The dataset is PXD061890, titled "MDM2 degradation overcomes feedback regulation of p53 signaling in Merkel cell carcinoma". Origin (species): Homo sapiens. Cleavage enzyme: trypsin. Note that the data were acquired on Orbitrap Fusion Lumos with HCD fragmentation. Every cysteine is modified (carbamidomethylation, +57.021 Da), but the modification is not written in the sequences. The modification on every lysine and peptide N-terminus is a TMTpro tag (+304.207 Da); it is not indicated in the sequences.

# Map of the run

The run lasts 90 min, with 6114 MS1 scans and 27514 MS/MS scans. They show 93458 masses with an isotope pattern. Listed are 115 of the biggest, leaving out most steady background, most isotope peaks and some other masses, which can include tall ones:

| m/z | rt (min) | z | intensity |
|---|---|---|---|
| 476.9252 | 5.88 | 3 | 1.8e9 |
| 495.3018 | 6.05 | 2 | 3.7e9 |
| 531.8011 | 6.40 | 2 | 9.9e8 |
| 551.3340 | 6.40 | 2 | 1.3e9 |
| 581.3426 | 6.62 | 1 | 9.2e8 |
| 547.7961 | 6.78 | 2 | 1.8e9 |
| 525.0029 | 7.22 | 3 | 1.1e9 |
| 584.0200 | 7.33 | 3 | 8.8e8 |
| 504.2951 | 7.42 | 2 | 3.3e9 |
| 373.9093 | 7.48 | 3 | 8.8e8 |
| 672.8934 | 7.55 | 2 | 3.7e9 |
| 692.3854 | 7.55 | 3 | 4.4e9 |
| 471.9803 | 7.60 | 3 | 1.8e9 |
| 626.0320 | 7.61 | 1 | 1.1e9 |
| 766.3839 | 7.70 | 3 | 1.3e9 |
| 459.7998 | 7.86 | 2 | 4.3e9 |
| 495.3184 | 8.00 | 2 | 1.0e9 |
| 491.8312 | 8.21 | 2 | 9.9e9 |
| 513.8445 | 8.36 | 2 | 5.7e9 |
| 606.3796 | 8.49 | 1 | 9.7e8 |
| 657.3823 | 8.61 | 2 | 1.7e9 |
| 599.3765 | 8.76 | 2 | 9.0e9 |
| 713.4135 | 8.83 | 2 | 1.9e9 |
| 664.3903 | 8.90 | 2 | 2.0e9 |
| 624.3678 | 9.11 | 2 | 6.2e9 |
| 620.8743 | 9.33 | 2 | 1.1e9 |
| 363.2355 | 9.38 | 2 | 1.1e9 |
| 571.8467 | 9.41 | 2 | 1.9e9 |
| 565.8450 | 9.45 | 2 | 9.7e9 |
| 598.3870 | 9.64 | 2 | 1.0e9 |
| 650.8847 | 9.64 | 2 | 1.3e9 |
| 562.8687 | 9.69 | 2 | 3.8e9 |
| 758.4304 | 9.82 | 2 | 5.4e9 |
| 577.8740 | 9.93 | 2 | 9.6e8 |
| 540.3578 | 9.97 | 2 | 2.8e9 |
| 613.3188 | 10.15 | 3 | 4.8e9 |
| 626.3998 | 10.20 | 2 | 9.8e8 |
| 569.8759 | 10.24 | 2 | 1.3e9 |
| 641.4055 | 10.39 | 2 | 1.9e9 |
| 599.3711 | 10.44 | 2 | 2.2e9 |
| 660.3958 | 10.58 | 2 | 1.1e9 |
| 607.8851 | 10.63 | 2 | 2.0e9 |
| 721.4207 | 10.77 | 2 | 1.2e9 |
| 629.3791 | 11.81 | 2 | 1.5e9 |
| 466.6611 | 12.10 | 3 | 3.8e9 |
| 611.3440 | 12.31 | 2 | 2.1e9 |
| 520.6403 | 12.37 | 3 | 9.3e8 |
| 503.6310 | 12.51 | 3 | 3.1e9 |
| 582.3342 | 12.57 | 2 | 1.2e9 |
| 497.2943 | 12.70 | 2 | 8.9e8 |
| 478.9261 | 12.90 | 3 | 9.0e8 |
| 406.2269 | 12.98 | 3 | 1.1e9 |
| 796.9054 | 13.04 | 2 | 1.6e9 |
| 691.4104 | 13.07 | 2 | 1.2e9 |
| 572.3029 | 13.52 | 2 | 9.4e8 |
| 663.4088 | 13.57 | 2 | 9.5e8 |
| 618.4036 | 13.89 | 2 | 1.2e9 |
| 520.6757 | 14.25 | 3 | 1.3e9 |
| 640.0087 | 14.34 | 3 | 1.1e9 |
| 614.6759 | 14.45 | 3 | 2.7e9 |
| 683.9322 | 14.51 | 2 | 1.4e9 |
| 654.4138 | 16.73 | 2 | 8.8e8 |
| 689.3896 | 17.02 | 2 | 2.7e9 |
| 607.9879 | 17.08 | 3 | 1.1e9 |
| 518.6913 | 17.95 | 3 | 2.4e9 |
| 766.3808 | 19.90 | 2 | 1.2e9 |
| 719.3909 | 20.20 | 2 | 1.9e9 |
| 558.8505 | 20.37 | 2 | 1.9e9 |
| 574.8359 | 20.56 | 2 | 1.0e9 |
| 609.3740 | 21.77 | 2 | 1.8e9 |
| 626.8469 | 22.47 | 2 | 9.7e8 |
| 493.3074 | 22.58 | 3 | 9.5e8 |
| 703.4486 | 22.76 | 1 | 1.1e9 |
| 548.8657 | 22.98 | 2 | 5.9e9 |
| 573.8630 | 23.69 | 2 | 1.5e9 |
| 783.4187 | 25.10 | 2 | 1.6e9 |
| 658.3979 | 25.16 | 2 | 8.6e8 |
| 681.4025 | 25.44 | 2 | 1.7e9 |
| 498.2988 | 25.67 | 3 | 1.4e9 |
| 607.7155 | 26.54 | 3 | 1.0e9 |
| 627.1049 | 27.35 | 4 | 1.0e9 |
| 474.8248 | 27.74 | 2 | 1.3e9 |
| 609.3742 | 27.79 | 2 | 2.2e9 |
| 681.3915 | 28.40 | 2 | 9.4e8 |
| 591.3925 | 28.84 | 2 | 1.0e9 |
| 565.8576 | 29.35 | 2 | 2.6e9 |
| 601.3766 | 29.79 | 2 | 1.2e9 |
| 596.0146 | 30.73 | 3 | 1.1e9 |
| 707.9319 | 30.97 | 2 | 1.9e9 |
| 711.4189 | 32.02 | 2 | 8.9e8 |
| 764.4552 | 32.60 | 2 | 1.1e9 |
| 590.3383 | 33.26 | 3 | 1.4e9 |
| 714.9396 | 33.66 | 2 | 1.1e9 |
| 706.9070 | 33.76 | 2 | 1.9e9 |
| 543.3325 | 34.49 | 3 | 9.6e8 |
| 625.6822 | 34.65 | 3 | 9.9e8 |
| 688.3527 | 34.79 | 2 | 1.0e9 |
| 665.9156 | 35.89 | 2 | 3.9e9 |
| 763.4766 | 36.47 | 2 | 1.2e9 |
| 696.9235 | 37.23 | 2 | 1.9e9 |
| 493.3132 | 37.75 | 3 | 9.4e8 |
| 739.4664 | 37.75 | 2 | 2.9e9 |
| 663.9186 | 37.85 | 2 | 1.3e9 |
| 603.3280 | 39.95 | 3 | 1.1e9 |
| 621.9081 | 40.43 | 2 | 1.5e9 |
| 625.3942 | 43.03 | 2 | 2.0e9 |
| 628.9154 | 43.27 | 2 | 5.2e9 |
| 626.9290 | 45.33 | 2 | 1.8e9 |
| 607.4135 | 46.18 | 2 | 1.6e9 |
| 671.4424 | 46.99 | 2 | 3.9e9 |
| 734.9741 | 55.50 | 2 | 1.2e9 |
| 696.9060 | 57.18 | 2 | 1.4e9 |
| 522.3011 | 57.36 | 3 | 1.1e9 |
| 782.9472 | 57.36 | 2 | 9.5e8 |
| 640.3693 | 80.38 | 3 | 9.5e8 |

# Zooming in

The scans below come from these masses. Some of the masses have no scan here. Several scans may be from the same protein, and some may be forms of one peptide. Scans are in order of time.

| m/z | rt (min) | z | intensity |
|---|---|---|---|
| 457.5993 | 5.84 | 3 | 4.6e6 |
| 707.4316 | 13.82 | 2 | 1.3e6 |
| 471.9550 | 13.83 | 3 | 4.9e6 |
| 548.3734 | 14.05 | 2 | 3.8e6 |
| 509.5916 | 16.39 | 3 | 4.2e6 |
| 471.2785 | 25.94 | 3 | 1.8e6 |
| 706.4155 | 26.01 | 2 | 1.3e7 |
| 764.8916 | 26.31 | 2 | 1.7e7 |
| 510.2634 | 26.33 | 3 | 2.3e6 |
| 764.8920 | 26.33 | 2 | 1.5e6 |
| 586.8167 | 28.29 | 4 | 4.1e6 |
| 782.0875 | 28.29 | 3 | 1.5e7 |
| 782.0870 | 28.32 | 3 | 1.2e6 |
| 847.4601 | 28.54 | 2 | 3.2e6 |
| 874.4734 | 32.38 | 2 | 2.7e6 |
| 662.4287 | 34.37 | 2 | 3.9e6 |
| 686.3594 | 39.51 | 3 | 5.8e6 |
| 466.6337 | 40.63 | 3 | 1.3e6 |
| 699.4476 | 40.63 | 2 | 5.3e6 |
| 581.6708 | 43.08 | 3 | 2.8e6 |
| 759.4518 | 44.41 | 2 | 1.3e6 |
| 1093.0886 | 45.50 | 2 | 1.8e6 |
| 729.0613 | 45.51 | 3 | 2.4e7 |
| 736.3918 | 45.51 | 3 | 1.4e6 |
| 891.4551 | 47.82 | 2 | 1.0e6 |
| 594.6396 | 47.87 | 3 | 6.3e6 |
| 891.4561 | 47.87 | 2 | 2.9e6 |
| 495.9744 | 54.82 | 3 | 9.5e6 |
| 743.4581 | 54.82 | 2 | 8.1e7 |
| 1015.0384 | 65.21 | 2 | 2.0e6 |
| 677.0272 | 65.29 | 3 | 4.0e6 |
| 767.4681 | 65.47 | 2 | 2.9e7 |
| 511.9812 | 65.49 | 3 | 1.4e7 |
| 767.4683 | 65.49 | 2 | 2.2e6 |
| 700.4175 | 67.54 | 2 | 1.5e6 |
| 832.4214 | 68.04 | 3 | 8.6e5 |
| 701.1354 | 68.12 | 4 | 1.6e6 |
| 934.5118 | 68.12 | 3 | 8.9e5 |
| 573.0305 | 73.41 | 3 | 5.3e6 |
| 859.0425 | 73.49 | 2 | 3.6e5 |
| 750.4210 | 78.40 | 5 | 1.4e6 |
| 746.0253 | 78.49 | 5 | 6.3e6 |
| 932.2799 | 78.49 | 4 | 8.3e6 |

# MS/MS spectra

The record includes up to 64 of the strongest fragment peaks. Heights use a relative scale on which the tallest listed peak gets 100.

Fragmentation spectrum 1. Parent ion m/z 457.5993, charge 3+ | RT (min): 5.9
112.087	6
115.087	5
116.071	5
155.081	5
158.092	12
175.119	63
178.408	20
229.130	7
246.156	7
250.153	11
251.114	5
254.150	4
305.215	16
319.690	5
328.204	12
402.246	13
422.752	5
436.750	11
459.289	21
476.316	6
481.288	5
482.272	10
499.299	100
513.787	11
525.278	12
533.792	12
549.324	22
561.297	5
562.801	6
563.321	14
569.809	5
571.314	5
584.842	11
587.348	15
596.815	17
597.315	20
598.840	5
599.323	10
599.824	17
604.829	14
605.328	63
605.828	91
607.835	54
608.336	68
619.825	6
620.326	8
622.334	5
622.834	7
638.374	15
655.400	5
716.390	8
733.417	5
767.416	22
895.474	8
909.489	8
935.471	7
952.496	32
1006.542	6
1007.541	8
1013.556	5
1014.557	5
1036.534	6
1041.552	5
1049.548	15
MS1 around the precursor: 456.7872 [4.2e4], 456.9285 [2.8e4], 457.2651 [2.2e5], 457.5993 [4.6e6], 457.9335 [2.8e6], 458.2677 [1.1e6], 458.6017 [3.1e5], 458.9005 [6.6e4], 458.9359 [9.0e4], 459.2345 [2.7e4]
Putative peptide: PGQERPGVAR [99%]
Peak assignments: 499.299 y5+ | 175.119 y1+ | 952.496 y9-NH3+ | 767.416 y7-NH3+ | 459.289 b2+ | 305.215 tag ion | 587.348 b3+ | 638.374 y6-NH3+ | 563.321 b8++ | 402.246 y4+ | 158.092 y1-NH3+ | 328.204 y6++ | 513.787 b7++ | 436.750 b5++ | 250.153 y5++ | 482.272 y5-NH3+ | 895.474 y8-NH3+ | 716.390 b4+ | 246.156 y2+ | 229.130 y2-NH3+ | 112.087 immonium R-NH3 | 598.840 b9++ | 155.081 internal-PG | 655.400 y6+ | 319.690 y6-NH3++ | 254.150 internal-PGV

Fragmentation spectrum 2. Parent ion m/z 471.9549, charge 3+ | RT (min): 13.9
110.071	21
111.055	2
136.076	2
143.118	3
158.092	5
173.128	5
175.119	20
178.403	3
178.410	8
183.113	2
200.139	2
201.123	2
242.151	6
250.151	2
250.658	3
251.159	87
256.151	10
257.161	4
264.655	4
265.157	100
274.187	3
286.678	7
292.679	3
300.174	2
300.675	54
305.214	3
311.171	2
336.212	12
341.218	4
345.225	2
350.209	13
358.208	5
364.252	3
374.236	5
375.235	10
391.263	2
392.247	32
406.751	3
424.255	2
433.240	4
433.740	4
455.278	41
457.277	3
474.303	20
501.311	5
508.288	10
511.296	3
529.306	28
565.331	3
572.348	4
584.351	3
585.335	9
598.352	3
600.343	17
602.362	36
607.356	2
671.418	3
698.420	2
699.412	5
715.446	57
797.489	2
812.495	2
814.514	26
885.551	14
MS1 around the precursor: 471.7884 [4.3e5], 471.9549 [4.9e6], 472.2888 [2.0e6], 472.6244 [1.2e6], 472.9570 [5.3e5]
Putative peptide: SHAVLQVTVR [99%]
Peak assignments: 265.157 b2++ | 715.446 y6+ | 300.675 b3++ | 602.362 y5+ | 392.247 b1+ | 529.306 b2+ | 814.514 y7+ | 110.071 immonium H | 474.303 y4+ | 175.119 y1+ | 600.343 b3+ | 885.551 y8+ | 350.209 b4++ | 375.235 y3+ | 256.151 b2-H2O++ | 585.335 y5-NH3+ | 242.151 internal-LQ | 501.311 a2+ | 358.208 y3-NH3+ | 699.412 b4+ | 173.128 internal-VT-CO | 158.092 y1-NH3+ | 341.218 internal-VLQ | 257.161 y2-NH3+ | 572.348 a3+ | 584.351 y5-H2O+ | 511.296 b2-H2O+ | 274.187 y2+ | 305.214 tag ion | 671.418 a4+ | 364.252 a1+ | 406.751 b5++ | 292.679 y5-H2O++ | 457.277 y4-NH3+ | 698.420 y6-NH3+ | 183.113 internal-VT-H2O | 797.489 y7-NH3+ | 201.123 internal-VT | 812.495 b5+

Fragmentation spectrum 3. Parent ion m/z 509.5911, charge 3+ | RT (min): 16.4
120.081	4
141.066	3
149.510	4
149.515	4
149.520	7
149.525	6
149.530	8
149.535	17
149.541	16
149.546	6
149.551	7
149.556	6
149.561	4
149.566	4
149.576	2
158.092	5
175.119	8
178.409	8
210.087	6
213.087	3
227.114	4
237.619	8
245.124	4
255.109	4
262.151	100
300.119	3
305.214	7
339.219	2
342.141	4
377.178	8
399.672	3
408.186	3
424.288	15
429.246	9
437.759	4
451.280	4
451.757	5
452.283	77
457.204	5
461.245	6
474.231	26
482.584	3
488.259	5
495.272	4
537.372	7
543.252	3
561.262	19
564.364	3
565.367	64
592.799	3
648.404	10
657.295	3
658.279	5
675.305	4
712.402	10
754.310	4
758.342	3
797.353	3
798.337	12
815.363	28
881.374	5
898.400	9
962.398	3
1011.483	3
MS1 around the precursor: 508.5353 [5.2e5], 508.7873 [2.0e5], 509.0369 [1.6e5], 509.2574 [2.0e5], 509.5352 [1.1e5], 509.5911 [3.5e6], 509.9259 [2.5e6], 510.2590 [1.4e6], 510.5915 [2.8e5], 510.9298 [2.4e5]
Putative peptide: FLM[Oxidation]GT[Dehydrated]NSPDSR [90%]
Peak assignments: 262.151 y2+ | 452.283 b1+ | 565.367 b2+ | 815.363 y8+ | 474.231 y4+ | 561.262 y5+ | 424.288 a1+ | 798.337 y8-NH3+ | 712.402 b3+ | 648.404 b3-CH4SO+ | 898.400 y9-CH4SO+ | 175.119 y1+ | 377.178 y3+ | 237.619 y4++ | 537.372 a2+ | 305.214 tag ion | 457.204 y4-NH3+ | 658.279 y6-NH3+ | 158.092 y1-NH3+ | 488.259 parent-CH4SO+++ | 342.141 internal-GT[Dehydrated]NS | 120.081 immonium F | 245.124 y2-NH3+ | 675.305 y6+ | 255.109 internal-GT[Dehydrated]N | 797.353 y8-H2O+ | 1011.483 y10-CH4SO+ | 141.066 internal-GT[Dehydrated] | 543.252 y5-H2O+ | 213.087 internal-PD | 758.342 y7+ | 399.672 y8-NH3++ | 300.119 internal-SPD | 657.295 y6-H2O+ | 962.398 y9+ | 408.186 y8++

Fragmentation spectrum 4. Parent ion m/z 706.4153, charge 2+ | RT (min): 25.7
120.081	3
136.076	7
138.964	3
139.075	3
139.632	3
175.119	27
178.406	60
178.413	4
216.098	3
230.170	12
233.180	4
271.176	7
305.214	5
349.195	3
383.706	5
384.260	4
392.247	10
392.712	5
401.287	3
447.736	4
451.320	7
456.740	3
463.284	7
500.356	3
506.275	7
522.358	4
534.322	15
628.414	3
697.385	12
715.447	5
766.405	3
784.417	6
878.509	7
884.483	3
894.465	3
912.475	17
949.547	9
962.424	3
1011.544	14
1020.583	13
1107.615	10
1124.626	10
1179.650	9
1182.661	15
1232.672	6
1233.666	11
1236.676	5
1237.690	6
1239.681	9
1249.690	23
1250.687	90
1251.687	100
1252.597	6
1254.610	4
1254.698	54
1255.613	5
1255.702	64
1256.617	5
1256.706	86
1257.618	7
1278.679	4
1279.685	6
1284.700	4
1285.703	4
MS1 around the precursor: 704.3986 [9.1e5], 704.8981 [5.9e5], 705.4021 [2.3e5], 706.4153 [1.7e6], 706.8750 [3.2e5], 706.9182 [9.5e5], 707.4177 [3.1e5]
Putative peptide: SAAYSQVLLR [99%]
Peak assignments: 175.119 y1+ | 912.475 b6+ | 534.322 b3+ | 1011.544 b7+ | 1020.583 y9+ | 697.385 b4+ | 1124.626 b8+ | 392.247 b1+ | 949.547 y8+ | 136.076 immonium Y | 878.509 y7+ | 271.176 y2-NH3+ | 463.284 b2+ | 784.417 b5+ | 715.447 y6+ | 305.214 tag ion | 384.260 y3-NH3+ | 894.465 b6-H2O+ | 500.356 y4+ | 628.414 y5+ | 401.287 y3+ | 766.405 b5-H2O+ | 884.483 a6+

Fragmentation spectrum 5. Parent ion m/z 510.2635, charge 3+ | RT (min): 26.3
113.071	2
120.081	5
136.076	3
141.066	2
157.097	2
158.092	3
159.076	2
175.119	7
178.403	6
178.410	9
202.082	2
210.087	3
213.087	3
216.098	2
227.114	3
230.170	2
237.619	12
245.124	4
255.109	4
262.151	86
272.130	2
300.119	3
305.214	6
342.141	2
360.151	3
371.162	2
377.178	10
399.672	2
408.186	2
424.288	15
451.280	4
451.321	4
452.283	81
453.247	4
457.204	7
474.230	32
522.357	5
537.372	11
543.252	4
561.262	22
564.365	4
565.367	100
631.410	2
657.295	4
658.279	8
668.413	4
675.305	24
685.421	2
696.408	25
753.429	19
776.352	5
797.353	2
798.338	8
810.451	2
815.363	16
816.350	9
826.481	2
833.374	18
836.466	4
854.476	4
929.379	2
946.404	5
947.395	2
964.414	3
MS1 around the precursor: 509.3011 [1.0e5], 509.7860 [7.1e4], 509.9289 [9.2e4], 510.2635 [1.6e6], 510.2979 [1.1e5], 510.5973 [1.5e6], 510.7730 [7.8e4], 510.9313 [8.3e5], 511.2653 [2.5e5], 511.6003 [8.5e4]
Against scan 3, this peptide measures about 2.02 Da heavier. Shared peaks include that scan's b2+, y1+, y2+, y3+, y4+, y4++, y5+ and y6+. Shifted by that mass: scan 3's y9+ to 964.414.
Putative peptide: FLMGTNSPDSR [99%]
Peak assignments: 565.367 b2+ | 262.151 y2+ | 452.283 b1+ | 474.230 y4+ | 696.408 b3+ | 675.305 y6+ | 561.262 y5+ | 753.429 b4+ | 833.374 y8+ | 815.363 y8-H2O+ | 424.288 a1+ | 237.619 y4++ | 537.372 a2+ | 377.178 y3+ | 816.350 y8-NH3+ | 658.279 y6-NH3+ | 457.204 y4-NH3+ | 175.119 y1+ | 305.214 tag ion | 120.081 immonium F | 776.352 y7+ | 946.404 y9-H2O+ | 657.295 y6-H2O+ | 836.466 b5-H2O+ | 668.413 a3+ | 854.476 b5+ | 543.252 y5-H2O+ | 245.124 y2-NH3+ | 360.151 y3-NH3+ | 964.414 y9+ | 158.092 y1-NH3+ | 300.119 internal-SPD | 213.087 internal-PD | 216.098 internal-TN | 141.066 internal-GT-H2O | 408.186 y8-H2O++ | 202.082 internal-NS | 947.395 y9-NH3+ | 272.130 y5-H2O++ | 826.481 a5+ | 159.076 internal-GT

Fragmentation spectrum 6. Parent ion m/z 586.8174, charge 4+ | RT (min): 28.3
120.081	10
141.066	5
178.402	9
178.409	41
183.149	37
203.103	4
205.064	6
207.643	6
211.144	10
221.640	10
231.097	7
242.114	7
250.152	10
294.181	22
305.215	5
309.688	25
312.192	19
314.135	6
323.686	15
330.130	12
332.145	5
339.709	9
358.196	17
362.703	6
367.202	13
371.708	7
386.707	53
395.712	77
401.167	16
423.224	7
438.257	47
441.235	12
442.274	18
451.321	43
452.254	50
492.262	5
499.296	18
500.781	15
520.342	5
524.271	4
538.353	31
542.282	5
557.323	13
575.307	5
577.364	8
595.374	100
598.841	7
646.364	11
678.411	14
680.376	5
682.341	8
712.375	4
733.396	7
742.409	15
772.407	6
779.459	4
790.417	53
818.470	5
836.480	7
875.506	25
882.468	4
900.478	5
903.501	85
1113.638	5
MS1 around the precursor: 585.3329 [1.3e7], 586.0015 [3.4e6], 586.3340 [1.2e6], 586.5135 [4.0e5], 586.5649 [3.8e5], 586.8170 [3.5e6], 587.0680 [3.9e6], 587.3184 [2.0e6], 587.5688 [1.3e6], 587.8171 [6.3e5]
Putative peptide: HGFSGIPITETGTM[Oxidation]GSK [99%]
Peak assignments: 595.374 y3+ | 903.501 b6+ | 395.712 b5++ | 386.707 b5-H2O++ | 790.417 b5+ | 452.254 b6++ | 451.321 y1+ | 183.149 internal-IP-CO | 538.353 y2+ | 875.506 a6+ | 294.181 internal-PIT-H2O | 312.192 internal-PIT | 499.296 b2+ | 442.274 b1+ | 358.196 b4-H2O++ | 323.686 b3++ | 742.409 y4+ | 500.781 b7++ | 678.411 y4-CH4SO+ | 367.202 b4++ | 557.323 b8++ | 441.235 internal-PITE | 646.364 b3+ | 221.640 b1++ | 120.081 immonium F | 211.144 internal-IP | 250.152 b2++ | 339.709 y4-CH4SO++ | 577.364 y3-H2O+ | 231.097 internal-TE | 733.396 b4+ | 598.841 b9-H2O++ | 371.708 y4++ | 836.480 y6-CH4SO+ | 314.135 internal-TET-H2O | 205.064 internal-M[Oxidation]G | 362.703 y4-H2O++ | 772.407 b5-H2O+ | 305.215 tag ion | 492.262 y7-H2O++ | 542.282 internal-PITET | 1113.638 b8+ | 520.342 y2-H2O+ | 332.145 internal-TET | 900.478 y6+ | 712.375 y11-H2O++ | 203.103 internal-TE-CO | 882.468 y6-H2O+ | 779.459 y5-CH4SO+

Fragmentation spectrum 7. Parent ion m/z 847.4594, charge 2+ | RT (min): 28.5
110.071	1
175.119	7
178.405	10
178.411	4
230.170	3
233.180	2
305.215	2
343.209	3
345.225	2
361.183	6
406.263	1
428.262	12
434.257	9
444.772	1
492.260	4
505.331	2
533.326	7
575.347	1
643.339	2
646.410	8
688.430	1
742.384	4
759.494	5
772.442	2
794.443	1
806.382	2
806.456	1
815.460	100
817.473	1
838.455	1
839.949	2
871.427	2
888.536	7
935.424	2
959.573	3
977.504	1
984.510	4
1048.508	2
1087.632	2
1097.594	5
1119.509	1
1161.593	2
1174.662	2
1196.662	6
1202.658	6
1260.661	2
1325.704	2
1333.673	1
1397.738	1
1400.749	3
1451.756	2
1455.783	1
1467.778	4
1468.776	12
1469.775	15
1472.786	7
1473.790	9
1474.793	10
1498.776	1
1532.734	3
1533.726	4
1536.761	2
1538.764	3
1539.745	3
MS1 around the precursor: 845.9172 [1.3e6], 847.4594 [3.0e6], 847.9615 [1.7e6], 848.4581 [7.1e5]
Putative peptide: EVLLEAQDM[Oxidation]AVR [99%]
Peak assignments: 815.460 parent-CH4SO++ | 428.262 y4-CH4SO+ | 434.257 b1+ | 646.410 b3+ | 888.536 b5+ | 175.119 y1+ | 533.326 b2+ | 1202.658 b8+ | 1196.662 y11-CH4SO+ | 759.494 b4+ | 1097.594 y10-CH4SO+ | 742.384 y7-CH4SO+ | 492.260 y4+ | 984.510 y9-CH4SO+ | 959.573 b6+ | 1174.662 a8+ | 871.427 y8-CH4SO+ | 1260.661 y11+ | 345.225 y3+ | 1161.593 y10+ | 505.331 a2+ | 305.215 tag ion | 1048.508 y9+ | 806.382 y7+ | 1087.632 b7+ | 935.424 y8+ | 406.263 a1+ | 838.455 parent-H2O++

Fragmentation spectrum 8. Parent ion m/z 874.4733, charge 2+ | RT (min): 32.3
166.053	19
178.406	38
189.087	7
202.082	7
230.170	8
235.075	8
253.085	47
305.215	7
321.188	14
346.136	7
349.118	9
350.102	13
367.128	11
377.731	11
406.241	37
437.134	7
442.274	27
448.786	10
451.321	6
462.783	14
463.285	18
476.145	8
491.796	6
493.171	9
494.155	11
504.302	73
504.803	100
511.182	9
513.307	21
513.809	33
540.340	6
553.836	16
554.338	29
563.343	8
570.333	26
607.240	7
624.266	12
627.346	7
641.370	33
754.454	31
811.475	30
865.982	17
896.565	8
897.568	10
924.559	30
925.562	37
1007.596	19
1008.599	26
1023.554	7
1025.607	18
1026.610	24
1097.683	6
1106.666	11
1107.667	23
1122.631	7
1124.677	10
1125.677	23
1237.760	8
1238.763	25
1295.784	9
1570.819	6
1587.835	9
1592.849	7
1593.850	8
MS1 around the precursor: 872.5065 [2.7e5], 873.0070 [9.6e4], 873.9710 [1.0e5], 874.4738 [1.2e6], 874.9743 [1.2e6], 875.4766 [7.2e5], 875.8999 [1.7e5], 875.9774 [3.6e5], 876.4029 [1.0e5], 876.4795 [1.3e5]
Putative peptide: HQALGITVLGSNSM[Oxidation] [99%]
Peak assignments: 504.302 b7-H2O++ | 253.085 y2+ | 641.370 b3+ | 754.454 b4+ | 924.559 b6+ | 811.475 b5+ | 442.274 b1+ | 570.333 b2+ | 513.307 b7++ | 166.053 y1+ | 1007.596 b7-H2O+ | 1025.607 b7+ | 553.836 b8-H2O++ | 350.102 y3-NH3+ | 624.266 y6+ | 1106.666 b8-H2O+ | 367.128 y3+ | 494.155 y5-NH3+ | 1124.677 b8+ | 349.118 y3-H2O+ | 511.182 y5+ | 493.171 y5-H2O+ | 1237.760 b9+ | 896.565 a6+ | 235.075 y2-H2O+ | 437.134 y4-NH3+ | 189.087 y2-CH4SO+ | 607.240 y6-NH3+ | 346.136 internal-GSNS | 305.215 tag ion | 202.082 internal-SN

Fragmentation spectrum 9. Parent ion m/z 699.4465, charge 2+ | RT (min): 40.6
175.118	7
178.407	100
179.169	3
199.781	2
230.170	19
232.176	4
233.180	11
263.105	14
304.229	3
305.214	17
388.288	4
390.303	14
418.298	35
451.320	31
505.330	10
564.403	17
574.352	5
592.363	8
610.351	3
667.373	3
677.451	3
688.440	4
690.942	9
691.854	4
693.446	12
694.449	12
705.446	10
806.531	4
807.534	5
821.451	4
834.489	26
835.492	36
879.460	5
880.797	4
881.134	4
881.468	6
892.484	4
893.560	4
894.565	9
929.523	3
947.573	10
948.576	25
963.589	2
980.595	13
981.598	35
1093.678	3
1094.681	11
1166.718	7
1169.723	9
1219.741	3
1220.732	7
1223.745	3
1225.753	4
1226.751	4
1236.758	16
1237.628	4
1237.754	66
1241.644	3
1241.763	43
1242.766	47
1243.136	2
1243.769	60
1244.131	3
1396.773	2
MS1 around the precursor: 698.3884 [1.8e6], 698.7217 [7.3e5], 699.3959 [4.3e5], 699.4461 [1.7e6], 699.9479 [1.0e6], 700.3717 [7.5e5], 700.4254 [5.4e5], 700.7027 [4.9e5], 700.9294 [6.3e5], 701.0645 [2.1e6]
Putative peptide: ISSLEIK [99%]
Peak assignments: 418.298 b1+ | 451.320 y1+ | 834.489 b5+ | 305.214 tag ion | 564.403 y2+ | 390.303 a1+ | 980.595 y6+ | 693.446 y3+ | 947.573 b6+ | 705.446 b4+ | 505.330 b2+ | 592.363 b3+ | 574.352 b3-H2O+ | 893.560 y5+ | 806.531 y4+ | 677.451 a4+

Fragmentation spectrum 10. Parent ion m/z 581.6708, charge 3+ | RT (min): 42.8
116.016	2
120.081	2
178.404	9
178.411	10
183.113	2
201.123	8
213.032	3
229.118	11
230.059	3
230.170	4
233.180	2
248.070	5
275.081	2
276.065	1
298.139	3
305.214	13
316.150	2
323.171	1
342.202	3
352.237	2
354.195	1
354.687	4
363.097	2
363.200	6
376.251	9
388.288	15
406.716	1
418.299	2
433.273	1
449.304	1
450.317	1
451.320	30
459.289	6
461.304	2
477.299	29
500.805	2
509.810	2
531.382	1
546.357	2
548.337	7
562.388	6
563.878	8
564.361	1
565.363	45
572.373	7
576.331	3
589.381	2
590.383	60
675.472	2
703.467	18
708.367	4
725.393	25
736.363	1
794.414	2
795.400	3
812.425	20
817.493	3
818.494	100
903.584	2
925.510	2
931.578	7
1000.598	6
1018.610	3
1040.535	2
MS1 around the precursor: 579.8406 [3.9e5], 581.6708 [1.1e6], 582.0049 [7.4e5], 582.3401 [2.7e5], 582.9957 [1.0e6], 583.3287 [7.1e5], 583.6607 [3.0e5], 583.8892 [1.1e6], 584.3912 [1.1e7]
Putative peptide: ATILDLSCNK [99%]
Peak assignments: 818.494 b5+ | 590.383 b3+ | 565.363 y2+ | 451.320 y1+ | 477.299 b2+ | 725.393 y3+ | 812.425 y4+ | 703.467 b4+ | 305.214 tag ion | 229.118 internal-LD | 376.251 b1+ | 201.123 internal-LS | 931.578 b6+ | 572.373 b3-H2O+ | 548.337 y2-NH3+ | 363.200 y3++ | 1000.598 b7-H2O+ | 562.388 a3+ | 459.289 b2-H2O+ | 248.070 internal-SC | 708.367 y3-NH3+ | 354.687 y3-NH3++ | 795.400 y4-NH3+ | 1018.610 b7+ | 342.202 internal-ILD | 298.139 internal-DLS-H2O | 230.059 internal-SC-H2O | 275.081 internal-CN | 316.150 internal-DLS | 1040.535 y6+ | 903.584 a6+ | 925.510 y5+ | 794.414 y4-H2O+ | 675.472 a4+ | 183.113 internal-LS-H2O | 449.304 a2+ | 406.716 y4++

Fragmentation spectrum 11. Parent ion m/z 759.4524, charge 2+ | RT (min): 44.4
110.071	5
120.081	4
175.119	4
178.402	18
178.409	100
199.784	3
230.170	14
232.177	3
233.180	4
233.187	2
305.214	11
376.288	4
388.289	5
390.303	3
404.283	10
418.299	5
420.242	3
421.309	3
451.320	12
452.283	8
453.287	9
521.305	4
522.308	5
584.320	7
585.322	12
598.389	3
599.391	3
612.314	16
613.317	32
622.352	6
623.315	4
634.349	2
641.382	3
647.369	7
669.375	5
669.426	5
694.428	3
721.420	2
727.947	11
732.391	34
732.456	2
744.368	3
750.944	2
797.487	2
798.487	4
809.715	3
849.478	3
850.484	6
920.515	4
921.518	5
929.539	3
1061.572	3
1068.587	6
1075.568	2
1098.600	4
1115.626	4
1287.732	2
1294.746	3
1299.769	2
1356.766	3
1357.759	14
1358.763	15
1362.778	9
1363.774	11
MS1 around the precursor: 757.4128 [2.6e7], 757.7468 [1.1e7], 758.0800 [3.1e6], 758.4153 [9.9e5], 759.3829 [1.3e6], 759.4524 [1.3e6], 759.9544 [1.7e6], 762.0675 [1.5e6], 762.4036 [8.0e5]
Putative peptide: VW[Dioxidation]VQAFK [40%]
Peak assignments: 451.320 y1+ | 305.214 tag ion | 404.283 b1+ | 622.352 b2+ | 669.426 y3+ | 376.288 a1+ | 120.081 immonium F | 920.515 b5+ | 849.478 b4+ | 598.389 y2+ | 721.420 b3+ | 750.944 parent-NH3++ | 797.487 y4+

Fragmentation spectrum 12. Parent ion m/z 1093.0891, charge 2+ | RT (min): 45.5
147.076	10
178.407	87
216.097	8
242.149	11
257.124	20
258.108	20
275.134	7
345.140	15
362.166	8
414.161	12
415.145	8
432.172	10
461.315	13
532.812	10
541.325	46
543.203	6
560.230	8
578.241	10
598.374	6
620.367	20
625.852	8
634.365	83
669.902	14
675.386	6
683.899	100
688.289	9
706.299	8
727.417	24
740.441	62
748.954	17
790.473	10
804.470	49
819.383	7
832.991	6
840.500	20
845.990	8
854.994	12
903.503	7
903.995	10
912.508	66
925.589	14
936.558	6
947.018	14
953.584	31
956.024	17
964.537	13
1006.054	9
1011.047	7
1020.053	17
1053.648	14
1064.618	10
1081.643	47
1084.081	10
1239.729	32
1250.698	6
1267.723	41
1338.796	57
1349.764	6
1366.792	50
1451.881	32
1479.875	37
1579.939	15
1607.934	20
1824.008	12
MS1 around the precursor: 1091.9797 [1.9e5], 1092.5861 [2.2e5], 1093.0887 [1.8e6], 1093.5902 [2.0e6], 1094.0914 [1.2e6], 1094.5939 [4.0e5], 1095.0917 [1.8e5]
Putative peptide: RHEILQWVLQTDSQQ [99%]
Peak assignments: 683.899 b8++ | 634.365 b7++ | 912.508 b12++ | 740.441 b9++ | 1338.796 a8+ | 1366.792 b8+ | 804.470 b10++ | 1081.643 b6+ | 1267.723 b7+ | 1479.875 b9+ | 1451.881 a9+ | 1239.729 a7+ | 953.584 b5+ | 727.417 b3+ | 1607.934 b10+ | 258.108 y2-NH3+ | 257.124 y2-H2O+ | 840.500 b4+ | 956.024 b13++ | 1020.053 b14++ | 345.140 y3-NH3+ | 1579.939 a10+ | 947.018 b13-H2O++ | 1053.648 a6+ | 925.589 a5+ | 461.315 b1+ | 854.994 b11++ | 1824.008 b12+ | 242.149 internal-LQ | 903.995 b12-NH3++ | 578.241 y5+ | 1084.081 parent-H2O++ | 432.172 internal-QTDS | 1064.618 b6-NH3+ | 147.076 y1+ | 688.289 y6-H2O+ | 216.097 internal-SQ | 560.230 y5-H2O+ | 362.166 y3+ | 845.990 b11-H2O++ | 625.852 b7-NH3++ | 706.299 y6+ | 275.134 y2+ | 1011.047 b14-H2O++ | 903.503 b12-H2O++ | 819.383 y7+ | 598.374 b2+ | 1250.698 b7-NH3+ | 1349.764 b8-NH3+ | 936.558 b5-NH3+ | 675.386 b8-NH3++

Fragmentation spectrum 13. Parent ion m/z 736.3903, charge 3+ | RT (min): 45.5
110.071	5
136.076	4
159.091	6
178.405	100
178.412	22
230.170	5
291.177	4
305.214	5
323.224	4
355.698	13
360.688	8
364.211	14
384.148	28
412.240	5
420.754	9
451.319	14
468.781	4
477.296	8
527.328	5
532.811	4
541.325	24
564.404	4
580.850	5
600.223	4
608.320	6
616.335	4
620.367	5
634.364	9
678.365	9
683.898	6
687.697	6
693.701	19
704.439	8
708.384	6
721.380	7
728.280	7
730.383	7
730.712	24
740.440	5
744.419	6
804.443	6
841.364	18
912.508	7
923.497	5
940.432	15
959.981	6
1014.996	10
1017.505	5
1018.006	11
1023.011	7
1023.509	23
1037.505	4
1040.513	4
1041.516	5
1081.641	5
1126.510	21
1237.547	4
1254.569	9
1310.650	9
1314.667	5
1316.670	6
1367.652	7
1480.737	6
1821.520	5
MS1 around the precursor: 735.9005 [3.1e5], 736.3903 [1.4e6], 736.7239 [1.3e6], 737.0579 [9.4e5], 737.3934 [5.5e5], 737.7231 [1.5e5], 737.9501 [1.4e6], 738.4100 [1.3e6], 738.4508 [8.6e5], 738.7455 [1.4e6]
Compared with scan 12, this peptide measures about 21.99 Da heavier. Recurring here: that scan's b6+, b7++, b8++ and b9++. Moved by the same mass, divided by the ion's charge: that scan's b12++ to 923.497, y5+ to 600.223, y6+ to 728.280, y7+ to 841.364.
Putative peptide: RHEILQWVLQTDSQQ, carrying a sodium ion in place of a proton (+21.982 Da) at an undetermined site [90%]
Peak assignments: 730.712 parent-NH3+++ | 541.325 b6++ | 1126.510 y9+ | 841.364 y7+ | 940.432 y8+ | 364.211 b3++ | 355.698 b3-NH3++ | 1254.569 y10+ | 634.364 b7++ | 420.754 b4++ | 477.296 b5++ | 728.280 y6+ | 1367.652 y11+ | 730.383 parent-H2O+++ | 683.898 b8++ | 159.091 immonium W | 1480.737 y12+ | 412.240 b4-NH3++ | 110.071 immonium H | 740.440 b9++ | 923.497 b12++ | 305.214 tag ion | 1081.641 b6+ | 468.781 b5-NH3++ | 600.223 y5+ | 532.811 b6-NH3++ | 291.177 b2-NH3++ | 1237.547 y10-NH3+

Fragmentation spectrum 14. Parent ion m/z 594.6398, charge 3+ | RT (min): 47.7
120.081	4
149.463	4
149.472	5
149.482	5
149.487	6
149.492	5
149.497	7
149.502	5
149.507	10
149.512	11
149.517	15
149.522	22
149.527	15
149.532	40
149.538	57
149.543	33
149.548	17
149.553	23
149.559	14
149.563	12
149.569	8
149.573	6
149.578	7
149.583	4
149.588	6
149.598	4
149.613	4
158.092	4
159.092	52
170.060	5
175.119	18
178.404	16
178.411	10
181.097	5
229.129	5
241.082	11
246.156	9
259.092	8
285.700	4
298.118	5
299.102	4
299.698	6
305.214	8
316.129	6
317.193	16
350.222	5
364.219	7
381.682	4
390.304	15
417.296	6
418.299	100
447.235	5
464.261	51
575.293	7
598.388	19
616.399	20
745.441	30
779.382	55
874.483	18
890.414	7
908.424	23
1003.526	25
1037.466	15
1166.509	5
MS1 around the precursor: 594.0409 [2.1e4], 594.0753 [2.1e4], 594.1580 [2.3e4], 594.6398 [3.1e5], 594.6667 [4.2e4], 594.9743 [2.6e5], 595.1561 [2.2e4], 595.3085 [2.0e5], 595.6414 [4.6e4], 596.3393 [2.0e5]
Putative peptide: LPTEEEWEFAAR [99%]
Peak assignments: 418.299 b1+ | 779.382 y6+ | 159.092 immonium W | 464.261 y4+ | 745.441 b4+ | 1003.526 b6+ | 908.424 y7+ | 616.399 b3+ | 598.388 b3-H2O+ | 175.119 y1+ | 874.483 b5+ | 317.193 y3+ | 390.304 a1+ | 1037.466 y8+ | 241.082 internal-EE-H2O | 246.156 y2+ | 259.092 internal-EE | 305.214 tag ion | 575.293 y5-H2O+ | 890.414 y7-H2O+ | 316.129 internal-EW | 229.129 y2-NH3+ | 1166.509 y9+ | 447.235 y4-NH3+ | 298.118 internal-EW-H2O | 381.682 y6-NH3++ | 158.092 y1-NH3+ | 120.081 immonium F

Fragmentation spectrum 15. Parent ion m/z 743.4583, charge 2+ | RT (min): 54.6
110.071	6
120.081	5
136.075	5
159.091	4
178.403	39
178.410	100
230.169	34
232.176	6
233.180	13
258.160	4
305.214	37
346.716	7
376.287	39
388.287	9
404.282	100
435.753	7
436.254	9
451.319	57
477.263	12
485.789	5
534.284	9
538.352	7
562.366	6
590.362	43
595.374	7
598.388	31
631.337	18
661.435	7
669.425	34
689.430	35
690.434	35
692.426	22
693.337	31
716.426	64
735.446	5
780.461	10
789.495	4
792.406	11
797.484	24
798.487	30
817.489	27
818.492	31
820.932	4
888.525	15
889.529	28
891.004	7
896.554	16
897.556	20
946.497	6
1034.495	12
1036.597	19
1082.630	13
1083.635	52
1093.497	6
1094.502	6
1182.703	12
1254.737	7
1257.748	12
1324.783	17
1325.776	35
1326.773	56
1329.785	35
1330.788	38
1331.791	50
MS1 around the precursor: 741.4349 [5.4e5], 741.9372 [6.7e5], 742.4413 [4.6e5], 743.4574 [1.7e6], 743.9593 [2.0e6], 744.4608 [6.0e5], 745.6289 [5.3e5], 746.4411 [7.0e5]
Putative peptide: VWVQAFK [99%]
Peak assignments: 404.282 b1+ | 451.319 y1+ | 590.362 b2+ | 376.287 a1+ | 305.214 tag ion | 689.430 b3+ | 669.425 y3+ | 598.388 y2+ | 817.489 b4+ | 797.484 y4+ | 896.554 y5+ | 888.525 b5+ | 1082.630 y6+ | 780.461 y4-NH3+ | 661.435 a3+ | 562.366 a2+ | 120.081 immonium F | 159.091 immonium W | 789.495 a4+

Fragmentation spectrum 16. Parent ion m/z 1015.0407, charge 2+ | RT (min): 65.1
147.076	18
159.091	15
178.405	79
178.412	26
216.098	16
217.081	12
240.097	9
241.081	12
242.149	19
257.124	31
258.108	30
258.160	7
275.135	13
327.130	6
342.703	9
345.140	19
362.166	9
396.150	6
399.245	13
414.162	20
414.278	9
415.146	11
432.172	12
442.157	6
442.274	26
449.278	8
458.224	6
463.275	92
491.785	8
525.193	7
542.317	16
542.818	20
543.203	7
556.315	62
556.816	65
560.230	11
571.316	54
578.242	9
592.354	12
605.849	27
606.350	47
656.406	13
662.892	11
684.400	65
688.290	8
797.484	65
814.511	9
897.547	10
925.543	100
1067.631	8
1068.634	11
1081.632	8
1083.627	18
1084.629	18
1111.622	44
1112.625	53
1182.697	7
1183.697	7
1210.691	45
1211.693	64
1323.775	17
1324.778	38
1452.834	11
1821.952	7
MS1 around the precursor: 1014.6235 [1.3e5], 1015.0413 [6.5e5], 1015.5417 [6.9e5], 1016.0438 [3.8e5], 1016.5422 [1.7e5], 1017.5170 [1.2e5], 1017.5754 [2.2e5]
Compared with scan 12, the neutral mass is about 156.10 Da lighter. The peaks in common include that scan's y1+, y2+, y3+ and y5+. Moved by the same mass: that scan's b2+ to 442.274 (b1+ here), b3+ to 571.316 (b2+ here), b4+ to 684.400 (b3+ here), b5+ to 797.484 (b4+ here), b6+ to 925.543 (b5+ here).
Putative peptide: HEILQWVLQTDSQQ [99%]
Peak assignments: 925.543 b5+ | 684.400 b3+ | 797.484 b4+ | 1211.693 b7+ isotope | 571.316 b2+ | 1112.625 b6+ isotope | 1210.691 b7+ | 1111.622 b6+ | 257.124 y2-H2O+ | 258.108 y2-NH3+ | 605.849 b7++ | 442.274 b1+ | 345.140 y3-NH3+ | 1084.629 a6+ isotope | 147.076 y1+ | 1083.627 a6+ | 1323.775 b8+ | 159.091 immonium W | 275.135 y2+ | 656.406 a3+ | 432.172 internal-QTDS | 560.230 y5-H2O+ | 897.547 a5+ | 414.278 a1+ | 578.242 y5+ | 362.166 y3+ | 688.290 y6-H2O+ | 1183.697 a7+ isotope | 1182.697 a7+ | 458.224 internal-LQTD

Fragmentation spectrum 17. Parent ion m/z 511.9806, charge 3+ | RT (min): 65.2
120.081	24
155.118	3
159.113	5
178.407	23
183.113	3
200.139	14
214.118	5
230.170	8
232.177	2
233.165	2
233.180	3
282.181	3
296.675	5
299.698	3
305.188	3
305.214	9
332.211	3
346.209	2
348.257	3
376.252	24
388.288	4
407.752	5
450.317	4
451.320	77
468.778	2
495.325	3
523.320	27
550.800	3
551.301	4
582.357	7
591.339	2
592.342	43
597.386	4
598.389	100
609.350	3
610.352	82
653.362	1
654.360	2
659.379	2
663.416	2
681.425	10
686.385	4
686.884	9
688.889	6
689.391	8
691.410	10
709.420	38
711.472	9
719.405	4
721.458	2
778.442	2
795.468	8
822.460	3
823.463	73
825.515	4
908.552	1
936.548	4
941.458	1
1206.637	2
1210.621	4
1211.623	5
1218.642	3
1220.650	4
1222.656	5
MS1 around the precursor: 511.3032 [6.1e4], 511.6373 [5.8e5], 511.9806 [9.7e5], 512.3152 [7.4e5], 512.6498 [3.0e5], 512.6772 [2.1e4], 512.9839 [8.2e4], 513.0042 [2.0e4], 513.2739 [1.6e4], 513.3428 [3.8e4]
Putative peptide: AFSVNIFK [99%]
Peak assignments: 598.389 y2+ | 610.352 b3+ | 451.320 y1+ | 823.463 b5+ | 592.342 b3-H2O+ | 709.420 b4+ | 523.320 b2+ | 376.252 b1+ | 120.081 immonium F | 691.410 b4-H2O+ | 681.425 a4+ | 305.214 tag ion | 711.472 y3+ | 795.468 a5+ | 582.357 a3+ | 214.118 internal-VN | 825.515 y4+ | 936.548 b6+ | 495.325 a2+ | 299.698 y2++ | 348.257 a1+ | 908.552 a6+

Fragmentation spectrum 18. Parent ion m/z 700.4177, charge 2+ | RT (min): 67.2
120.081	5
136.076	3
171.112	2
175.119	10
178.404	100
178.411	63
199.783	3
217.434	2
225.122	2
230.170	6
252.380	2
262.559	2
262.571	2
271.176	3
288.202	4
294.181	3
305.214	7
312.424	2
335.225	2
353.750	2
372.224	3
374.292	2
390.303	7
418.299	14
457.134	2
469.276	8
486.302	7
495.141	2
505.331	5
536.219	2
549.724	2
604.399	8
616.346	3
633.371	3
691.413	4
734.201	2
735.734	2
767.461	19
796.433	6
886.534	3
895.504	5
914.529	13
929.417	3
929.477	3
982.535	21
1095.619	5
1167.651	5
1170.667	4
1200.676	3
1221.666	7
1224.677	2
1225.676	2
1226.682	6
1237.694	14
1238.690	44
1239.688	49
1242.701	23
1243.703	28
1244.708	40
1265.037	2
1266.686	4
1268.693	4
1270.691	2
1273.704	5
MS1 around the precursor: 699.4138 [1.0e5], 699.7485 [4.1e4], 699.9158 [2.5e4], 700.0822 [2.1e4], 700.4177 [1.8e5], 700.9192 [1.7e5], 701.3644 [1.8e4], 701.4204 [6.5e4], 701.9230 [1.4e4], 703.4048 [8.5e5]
Putative peptide: ISVYFPTLR [99%]
Peak assignments: 982.535 y8+ | 767.461 b4+ | 418.299 b1+ | 914.529 b5+ | 175.119 y1+ | 604.399 b3+ | 469.276 y4-NH3+ | 486.302 y4+ | 305.214 tag ion | 390.303 a1+ | 796.433 y6+ | 505.331 b2+ | 895.504 y7+ | 120.081 immonium F | 691.413 parent-H2O++ | 288.202 y2+ | 886.534 a5+ | 136.076 immonium Y | 616.346 y5-NH3+ | 372.224 y3-NH3+ | 633.371 y5+ | 271.176 y2-NH3+

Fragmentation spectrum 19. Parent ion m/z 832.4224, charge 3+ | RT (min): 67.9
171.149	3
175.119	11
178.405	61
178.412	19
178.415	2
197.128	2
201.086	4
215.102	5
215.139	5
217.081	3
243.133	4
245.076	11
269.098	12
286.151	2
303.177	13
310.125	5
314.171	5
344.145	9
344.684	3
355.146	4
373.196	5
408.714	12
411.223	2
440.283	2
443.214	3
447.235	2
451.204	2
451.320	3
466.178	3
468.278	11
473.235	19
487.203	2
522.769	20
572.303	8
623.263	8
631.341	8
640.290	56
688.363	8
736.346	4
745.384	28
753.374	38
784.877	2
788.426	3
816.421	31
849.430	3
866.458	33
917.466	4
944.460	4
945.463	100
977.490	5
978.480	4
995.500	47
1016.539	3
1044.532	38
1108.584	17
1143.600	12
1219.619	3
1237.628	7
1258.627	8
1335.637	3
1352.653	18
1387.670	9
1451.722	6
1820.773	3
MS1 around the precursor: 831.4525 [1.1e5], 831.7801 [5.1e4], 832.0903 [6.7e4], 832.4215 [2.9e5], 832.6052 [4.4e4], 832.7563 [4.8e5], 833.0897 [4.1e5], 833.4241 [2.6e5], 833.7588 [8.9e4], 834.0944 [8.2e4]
Putative peptide: no confident match

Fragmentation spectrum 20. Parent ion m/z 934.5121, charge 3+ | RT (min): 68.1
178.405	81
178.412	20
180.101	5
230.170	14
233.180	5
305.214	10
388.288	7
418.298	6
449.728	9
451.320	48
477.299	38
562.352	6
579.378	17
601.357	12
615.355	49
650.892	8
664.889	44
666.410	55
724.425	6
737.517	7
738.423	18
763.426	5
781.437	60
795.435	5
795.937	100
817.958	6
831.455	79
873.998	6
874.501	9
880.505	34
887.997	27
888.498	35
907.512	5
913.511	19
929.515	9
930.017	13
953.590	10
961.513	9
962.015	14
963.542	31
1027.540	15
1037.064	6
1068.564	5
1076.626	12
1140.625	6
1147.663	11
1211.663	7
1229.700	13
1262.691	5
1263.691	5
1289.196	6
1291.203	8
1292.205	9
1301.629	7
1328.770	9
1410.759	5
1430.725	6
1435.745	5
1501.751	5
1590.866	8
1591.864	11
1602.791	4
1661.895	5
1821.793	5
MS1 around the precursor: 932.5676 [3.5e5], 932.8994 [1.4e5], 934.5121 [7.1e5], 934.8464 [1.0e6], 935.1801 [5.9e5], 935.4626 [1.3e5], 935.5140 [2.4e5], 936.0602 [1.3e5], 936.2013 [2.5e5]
Putative peptide: KTDFEVFDALM[Oxidation]VDSQK [99%]
Peak assignments: 795.937 b8++ | 831.455 b9++ | 781.437 y4+ | 666.410 y3+ | 615.355 b5++ | 451.320 y1+ | 664.889 b6++ | 477.299 b3++ | 888.498 b10++ isotope | 880.505 y5+ | 963.542 y6-CH4SO+ | 887.997 b10++ | 738.423 b7++ | 579.378 y2+ | 1027.540 y6+ | 962.015 b11++ isotope | 1229.700 b5+ | 1076.626 y7-CH4SO+ | 1147.663 y8-CH4SO+ | 1591.864 b8+ isotope | 305.214 tag ion | 953.590 b3+ | 961.513 b11++ | 1328.770 b6+ | 1590.866 b8+ | 737.517 b1+ | 1211.663 y8+ | 562.352 y2-NH3+ | 1140.625 y7+ | 763.426 y4-H2O+ | 1068.564 b13++ | 1661.895 b9+ | 1263.691 y9-CH4SO+ isotope | 1262.691 y9-CH4SO+

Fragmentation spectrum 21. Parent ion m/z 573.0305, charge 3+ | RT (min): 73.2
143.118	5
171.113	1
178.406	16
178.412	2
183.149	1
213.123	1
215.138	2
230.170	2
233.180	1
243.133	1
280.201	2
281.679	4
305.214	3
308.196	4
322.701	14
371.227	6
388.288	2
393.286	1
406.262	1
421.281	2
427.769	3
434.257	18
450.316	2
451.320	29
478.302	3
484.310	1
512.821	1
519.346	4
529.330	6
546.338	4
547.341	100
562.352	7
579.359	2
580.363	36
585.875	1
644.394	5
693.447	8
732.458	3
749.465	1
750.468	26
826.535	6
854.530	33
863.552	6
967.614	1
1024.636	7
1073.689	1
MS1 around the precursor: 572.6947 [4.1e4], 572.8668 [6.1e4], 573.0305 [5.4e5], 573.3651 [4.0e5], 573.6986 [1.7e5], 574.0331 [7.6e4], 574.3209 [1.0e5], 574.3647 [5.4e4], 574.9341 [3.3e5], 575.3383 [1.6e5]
Putative peptide: EIPPLLGLEK [99%]
Peak assignments: 547.341 b2+ | 580.363 y2+ | 854.530 b5+ | 451.320 y1+ | 750.468 y4+ | 434.257 b1+ | 693.447 y3+ | 562.352 y2-H2O+ | 1024.636 b7+ | 826.535 a5+ | 863.552 y5+ | 529.330 b2-H2O+ | 143.118 internal-LG-CO | 644.394 b3+ | 281.679 y2-H2O++ | 519.346 a2+ | 308.196 internal-IPP | 732.458 y4-H2O+ | 305.214 tag ion | 478.302 internal-PPLLG | 215.138 internal-LE-CO | 421.281 internal-IPPL | 967.614 b6+ | 585.875 y8++ | 171.113 internal-LG | 406.262 a1+ | 243.133 internal-LE | 1073.689 y7+

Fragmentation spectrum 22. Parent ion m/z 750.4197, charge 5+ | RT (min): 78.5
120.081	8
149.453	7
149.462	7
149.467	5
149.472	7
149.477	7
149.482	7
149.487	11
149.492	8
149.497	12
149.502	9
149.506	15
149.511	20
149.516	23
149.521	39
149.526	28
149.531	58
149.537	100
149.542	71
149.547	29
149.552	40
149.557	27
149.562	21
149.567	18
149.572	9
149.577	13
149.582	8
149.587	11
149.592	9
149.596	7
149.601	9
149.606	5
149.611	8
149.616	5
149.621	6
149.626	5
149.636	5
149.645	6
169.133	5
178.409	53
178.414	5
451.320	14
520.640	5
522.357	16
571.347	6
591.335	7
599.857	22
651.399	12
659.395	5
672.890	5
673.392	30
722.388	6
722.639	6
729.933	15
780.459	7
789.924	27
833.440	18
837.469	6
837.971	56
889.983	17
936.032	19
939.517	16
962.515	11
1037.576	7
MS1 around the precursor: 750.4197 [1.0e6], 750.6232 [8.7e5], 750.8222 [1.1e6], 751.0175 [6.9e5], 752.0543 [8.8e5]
Putative peptide: KFEQGFITDPVVLSPSHTVGDVLEAK plus a sodium ion in place of a proton (+21.982 Da), site not determined [90%]
Peak assignments: 837.971 b9++ | 673.392 b6++ | 789.924 y12++ | 599.857 b5++ | 936.032 b11++ | 833.440 y13++ | 889.983 y14++ | 522.357 y2+ | 939.517 y15++ | 729.933 b7++ | 451.320 y1+ | 651.399 y3+ | 962.515 b21+++ | 120.081 immonium F | 1037.576 y17++ | 780.459 b8++ | 571.347 b4++

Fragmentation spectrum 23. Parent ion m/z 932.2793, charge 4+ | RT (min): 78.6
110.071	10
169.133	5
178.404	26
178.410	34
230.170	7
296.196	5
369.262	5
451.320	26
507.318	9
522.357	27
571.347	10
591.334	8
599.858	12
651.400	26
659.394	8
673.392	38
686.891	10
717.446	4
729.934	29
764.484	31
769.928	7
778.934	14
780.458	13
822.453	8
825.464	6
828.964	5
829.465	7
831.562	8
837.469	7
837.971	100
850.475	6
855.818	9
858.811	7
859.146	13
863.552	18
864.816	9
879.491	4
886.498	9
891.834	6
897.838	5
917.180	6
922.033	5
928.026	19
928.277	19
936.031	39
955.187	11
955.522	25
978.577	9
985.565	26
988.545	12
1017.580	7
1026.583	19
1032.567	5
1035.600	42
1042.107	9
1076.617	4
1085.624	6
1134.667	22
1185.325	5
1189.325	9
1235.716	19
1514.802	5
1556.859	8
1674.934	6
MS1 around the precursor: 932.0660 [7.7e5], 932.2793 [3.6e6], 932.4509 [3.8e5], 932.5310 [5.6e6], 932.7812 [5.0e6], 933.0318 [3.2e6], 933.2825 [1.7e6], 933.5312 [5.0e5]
Against scan 22, the neutral mass is about 21.97 Da lighter. The peaks in common include scan 22's b6++, b7++, b8++, b9++, b11++, y1+, y2+ and y3+. Shifted by that mass, divided by the ion's charge: that scan's b21+++ to 955.187, y12++ to 778.934, y13++ to 822.453, y17++ to 1026.583.
Putative peptide: KFEQGFITDPVVLSPSHTVGDVLEAK [99%]
Peak assignments: 837.971 b9++ | 1035.600 y7+ | 936.031 b11++ | 673.392 b6++ | 764.484 y4+ | 729.934 b7++ | 522.357 y2+ | 451.320 y1+ | 651.400 y3+ | 985.565 b12++ | 955.522 b21+++ isotope | 1134.667 y8+ | 928.277 parent-NH3++++ isotope | 1026.583 y17++ | 1235.716 y9+ | 928.026 parent-NH3++++ | 863.552 y5+ | 778.934 y12++ | 780.458 b8++ | 599.858 b5++ | 955.187 b21+++ | 110.071 immonium H | 571.347 b4++ | 686.891 y10++ | 1042.107 b13++ | 886.498 b10++ | 507.318 b3++ | 978.577 y6+ | 864.816 b18+++ | 822.453 y13++ | 1556.859 y12+ | 829.465 b9-NH3++ | 769.928 y12-H2O++ | 1674.934 b9+ | 1085.624 b14++ | 296.196 internal-PVV | 828.964 b9-H2O++ | 897.838 b19+++ | 369.262 b1++ | 1076.617 b14-H2O++

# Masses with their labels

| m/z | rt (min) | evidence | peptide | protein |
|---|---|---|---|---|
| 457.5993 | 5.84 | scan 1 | PGQERPGVAR | MAP1S |
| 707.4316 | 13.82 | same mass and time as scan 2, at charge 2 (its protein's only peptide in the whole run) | SHAVLQVTVR | KIF19 (rests on one peptide) |
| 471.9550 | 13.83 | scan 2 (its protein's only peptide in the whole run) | SHAVLQVTVR | KIF19 (rests on one peptide) |
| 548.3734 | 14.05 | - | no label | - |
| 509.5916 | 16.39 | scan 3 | FLM[Oxidation]GT[Dehydrated]NSPDSR | SUMF2 |
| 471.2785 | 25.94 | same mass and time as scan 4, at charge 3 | SAAYSQVLLR | HAUS4 |
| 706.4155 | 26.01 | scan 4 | SAAYSQVLLR | HAUS4 |
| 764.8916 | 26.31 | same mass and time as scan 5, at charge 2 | FLMGTNSPDSR | SUMF2 |
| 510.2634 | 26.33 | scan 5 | FLMGTNSPDSR | SUMF2 |
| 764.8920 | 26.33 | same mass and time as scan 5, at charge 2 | FLMGTNSPDSR | SUMF2 |
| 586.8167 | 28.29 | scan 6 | HGFSGIPITETGTM[Oxidation]GSK | IMPDH1 |
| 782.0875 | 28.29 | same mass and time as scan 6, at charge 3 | HGFSGIPITETGTM[Oxidation]GSK | IMPDH1 |
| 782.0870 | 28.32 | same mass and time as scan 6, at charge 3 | HGFSGIPITETGTM[Oxidation]GSK | IMPDH1 |
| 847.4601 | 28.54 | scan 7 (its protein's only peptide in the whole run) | EVLLEAQDM[Oxidation]AVR | MRPL22 (rests on one peptide) |
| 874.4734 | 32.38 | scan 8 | HQALGITVLGSNSM[Oxidation] | MAP1S |
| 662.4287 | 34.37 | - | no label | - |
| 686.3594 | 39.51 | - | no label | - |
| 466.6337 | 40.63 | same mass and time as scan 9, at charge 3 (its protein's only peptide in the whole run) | ISSLEIK | CCDC91 (rests on one peptide) |
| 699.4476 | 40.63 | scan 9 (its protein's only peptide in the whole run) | ISSLEIK | CCDC91 (rests on one peptide) |
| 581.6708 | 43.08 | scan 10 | ATILDLSCNK | LRRC59 |
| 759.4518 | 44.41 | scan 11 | VW[Dioxidation]VQAFK (only a guess) | LAMP1, if the peptide is right |
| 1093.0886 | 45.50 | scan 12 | RHEILQWVLQTDSQQ | LRRC59 |
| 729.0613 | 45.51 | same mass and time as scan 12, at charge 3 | RHEILQWVLQTDSQQ | LRRC59 |
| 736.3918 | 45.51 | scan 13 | RHEILQWVLQTDSQQ with a sodium ion in place of a proton (+21.982 Da) (unlocalised) | LRRC59 |
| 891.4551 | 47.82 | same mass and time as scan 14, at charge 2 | LPTEEEWEFAAR | SUMF2 |
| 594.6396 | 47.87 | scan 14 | LPTEEEWEFAAR | SUMF2 |
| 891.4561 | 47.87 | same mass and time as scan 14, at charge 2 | LPTEEEWEFAAR | SUMF2 |
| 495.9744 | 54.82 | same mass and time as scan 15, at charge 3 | VWVQAFK | LAMP1 |
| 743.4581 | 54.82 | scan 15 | VWVQAFK | LAMP1 |
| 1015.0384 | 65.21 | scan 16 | HEILQWVLQTDSQQ | LRRC59 |
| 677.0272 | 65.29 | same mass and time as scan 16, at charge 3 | HEILQWVLQTDSQQ | LRRC59 |
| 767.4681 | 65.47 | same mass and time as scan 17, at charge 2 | AFSVNIFK | LAMP1 |
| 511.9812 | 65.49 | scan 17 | AFSVNIFK | LAMP1 |
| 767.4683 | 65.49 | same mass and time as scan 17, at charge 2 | AFSVNIFK | LAMP1 |
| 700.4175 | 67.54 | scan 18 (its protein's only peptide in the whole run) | ISVYFPTLR | RRN3P2 (or a close relative) (rests on one peptide) |
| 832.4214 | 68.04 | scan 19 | no label | - |
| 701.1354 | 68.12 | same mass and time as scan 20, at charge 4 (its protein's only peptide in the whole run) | KTDFEVFDALM[Oxidation]VDSQK | PRKAB1 (rests on one peptide) |
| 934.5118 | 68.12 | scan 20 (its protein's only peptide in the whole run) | KTDFEVFDALM[Oxidation]VDSQK | PRKAB1 (rests on one peptide) |
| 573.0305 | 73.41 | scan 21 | EIPPLLGLEK | HAUS4 |
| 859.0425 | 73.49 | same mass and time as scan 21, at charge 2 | EIPPLLGLEK | HAUS4 |
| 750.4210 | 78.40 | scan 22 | KFEQGFITDPVVLSPSHTVGDVLEAK with a sodium ion in place of a proton (+21.982 Da); the site is not settled | IMPDH1 |
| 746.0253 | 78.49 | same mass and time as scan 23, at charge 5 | KFEQGFITDPVVLSPSHTVGDVLEAK | IMPDH1 |
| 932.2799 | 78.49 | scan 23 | KFEQGFITDPVVLSPSHTVGDVLEAK | IMPDH1 |

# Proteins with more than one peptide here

- Scans 1 and 8: 2 peptides of Microtubule-associated protein 1S (MAP1S, Q66K74). These scans cover residues 494-503 and 1031-1044 of its 1059 residues.
- Scans 3, 5 and 14: 2 peptides of Inactive C-alpha-formylglycine-generating enzyme 2 (SUMF2, Q8NBJ7). These scans cover residues 38-48 and 163-174 of its 301 residues.
- Scans 4 and 21: 2 peptides of HAUS augmin-like complex subunit 4 (HAUS4, Q9H6D7). These scans cover residues 135-144 and 231-240 of its 363 residues.
- Scans 6, 22 and 23: 2 peptides of Inosine-5'-monophosphate dehydrogenase 1 (IMPDH1, P20839). These scans cover residues 109-134 and 137-153 of its 514 residues.
- Scans 10, 12, 13 and 16: 3 peptides of Leucine-rich repeat-containing protein 59 (LRRC59, Q96AG4). These scans cover residues 41-50 and 293-307 of its 307 residues.
- Scans 15 and 17: 2 peptides of Lysosome-associated membrane glycoprotein 1 (LAMP1, P11279). These scans cover residues 349-363 of its 417 residues. Scan 11 may belong here too.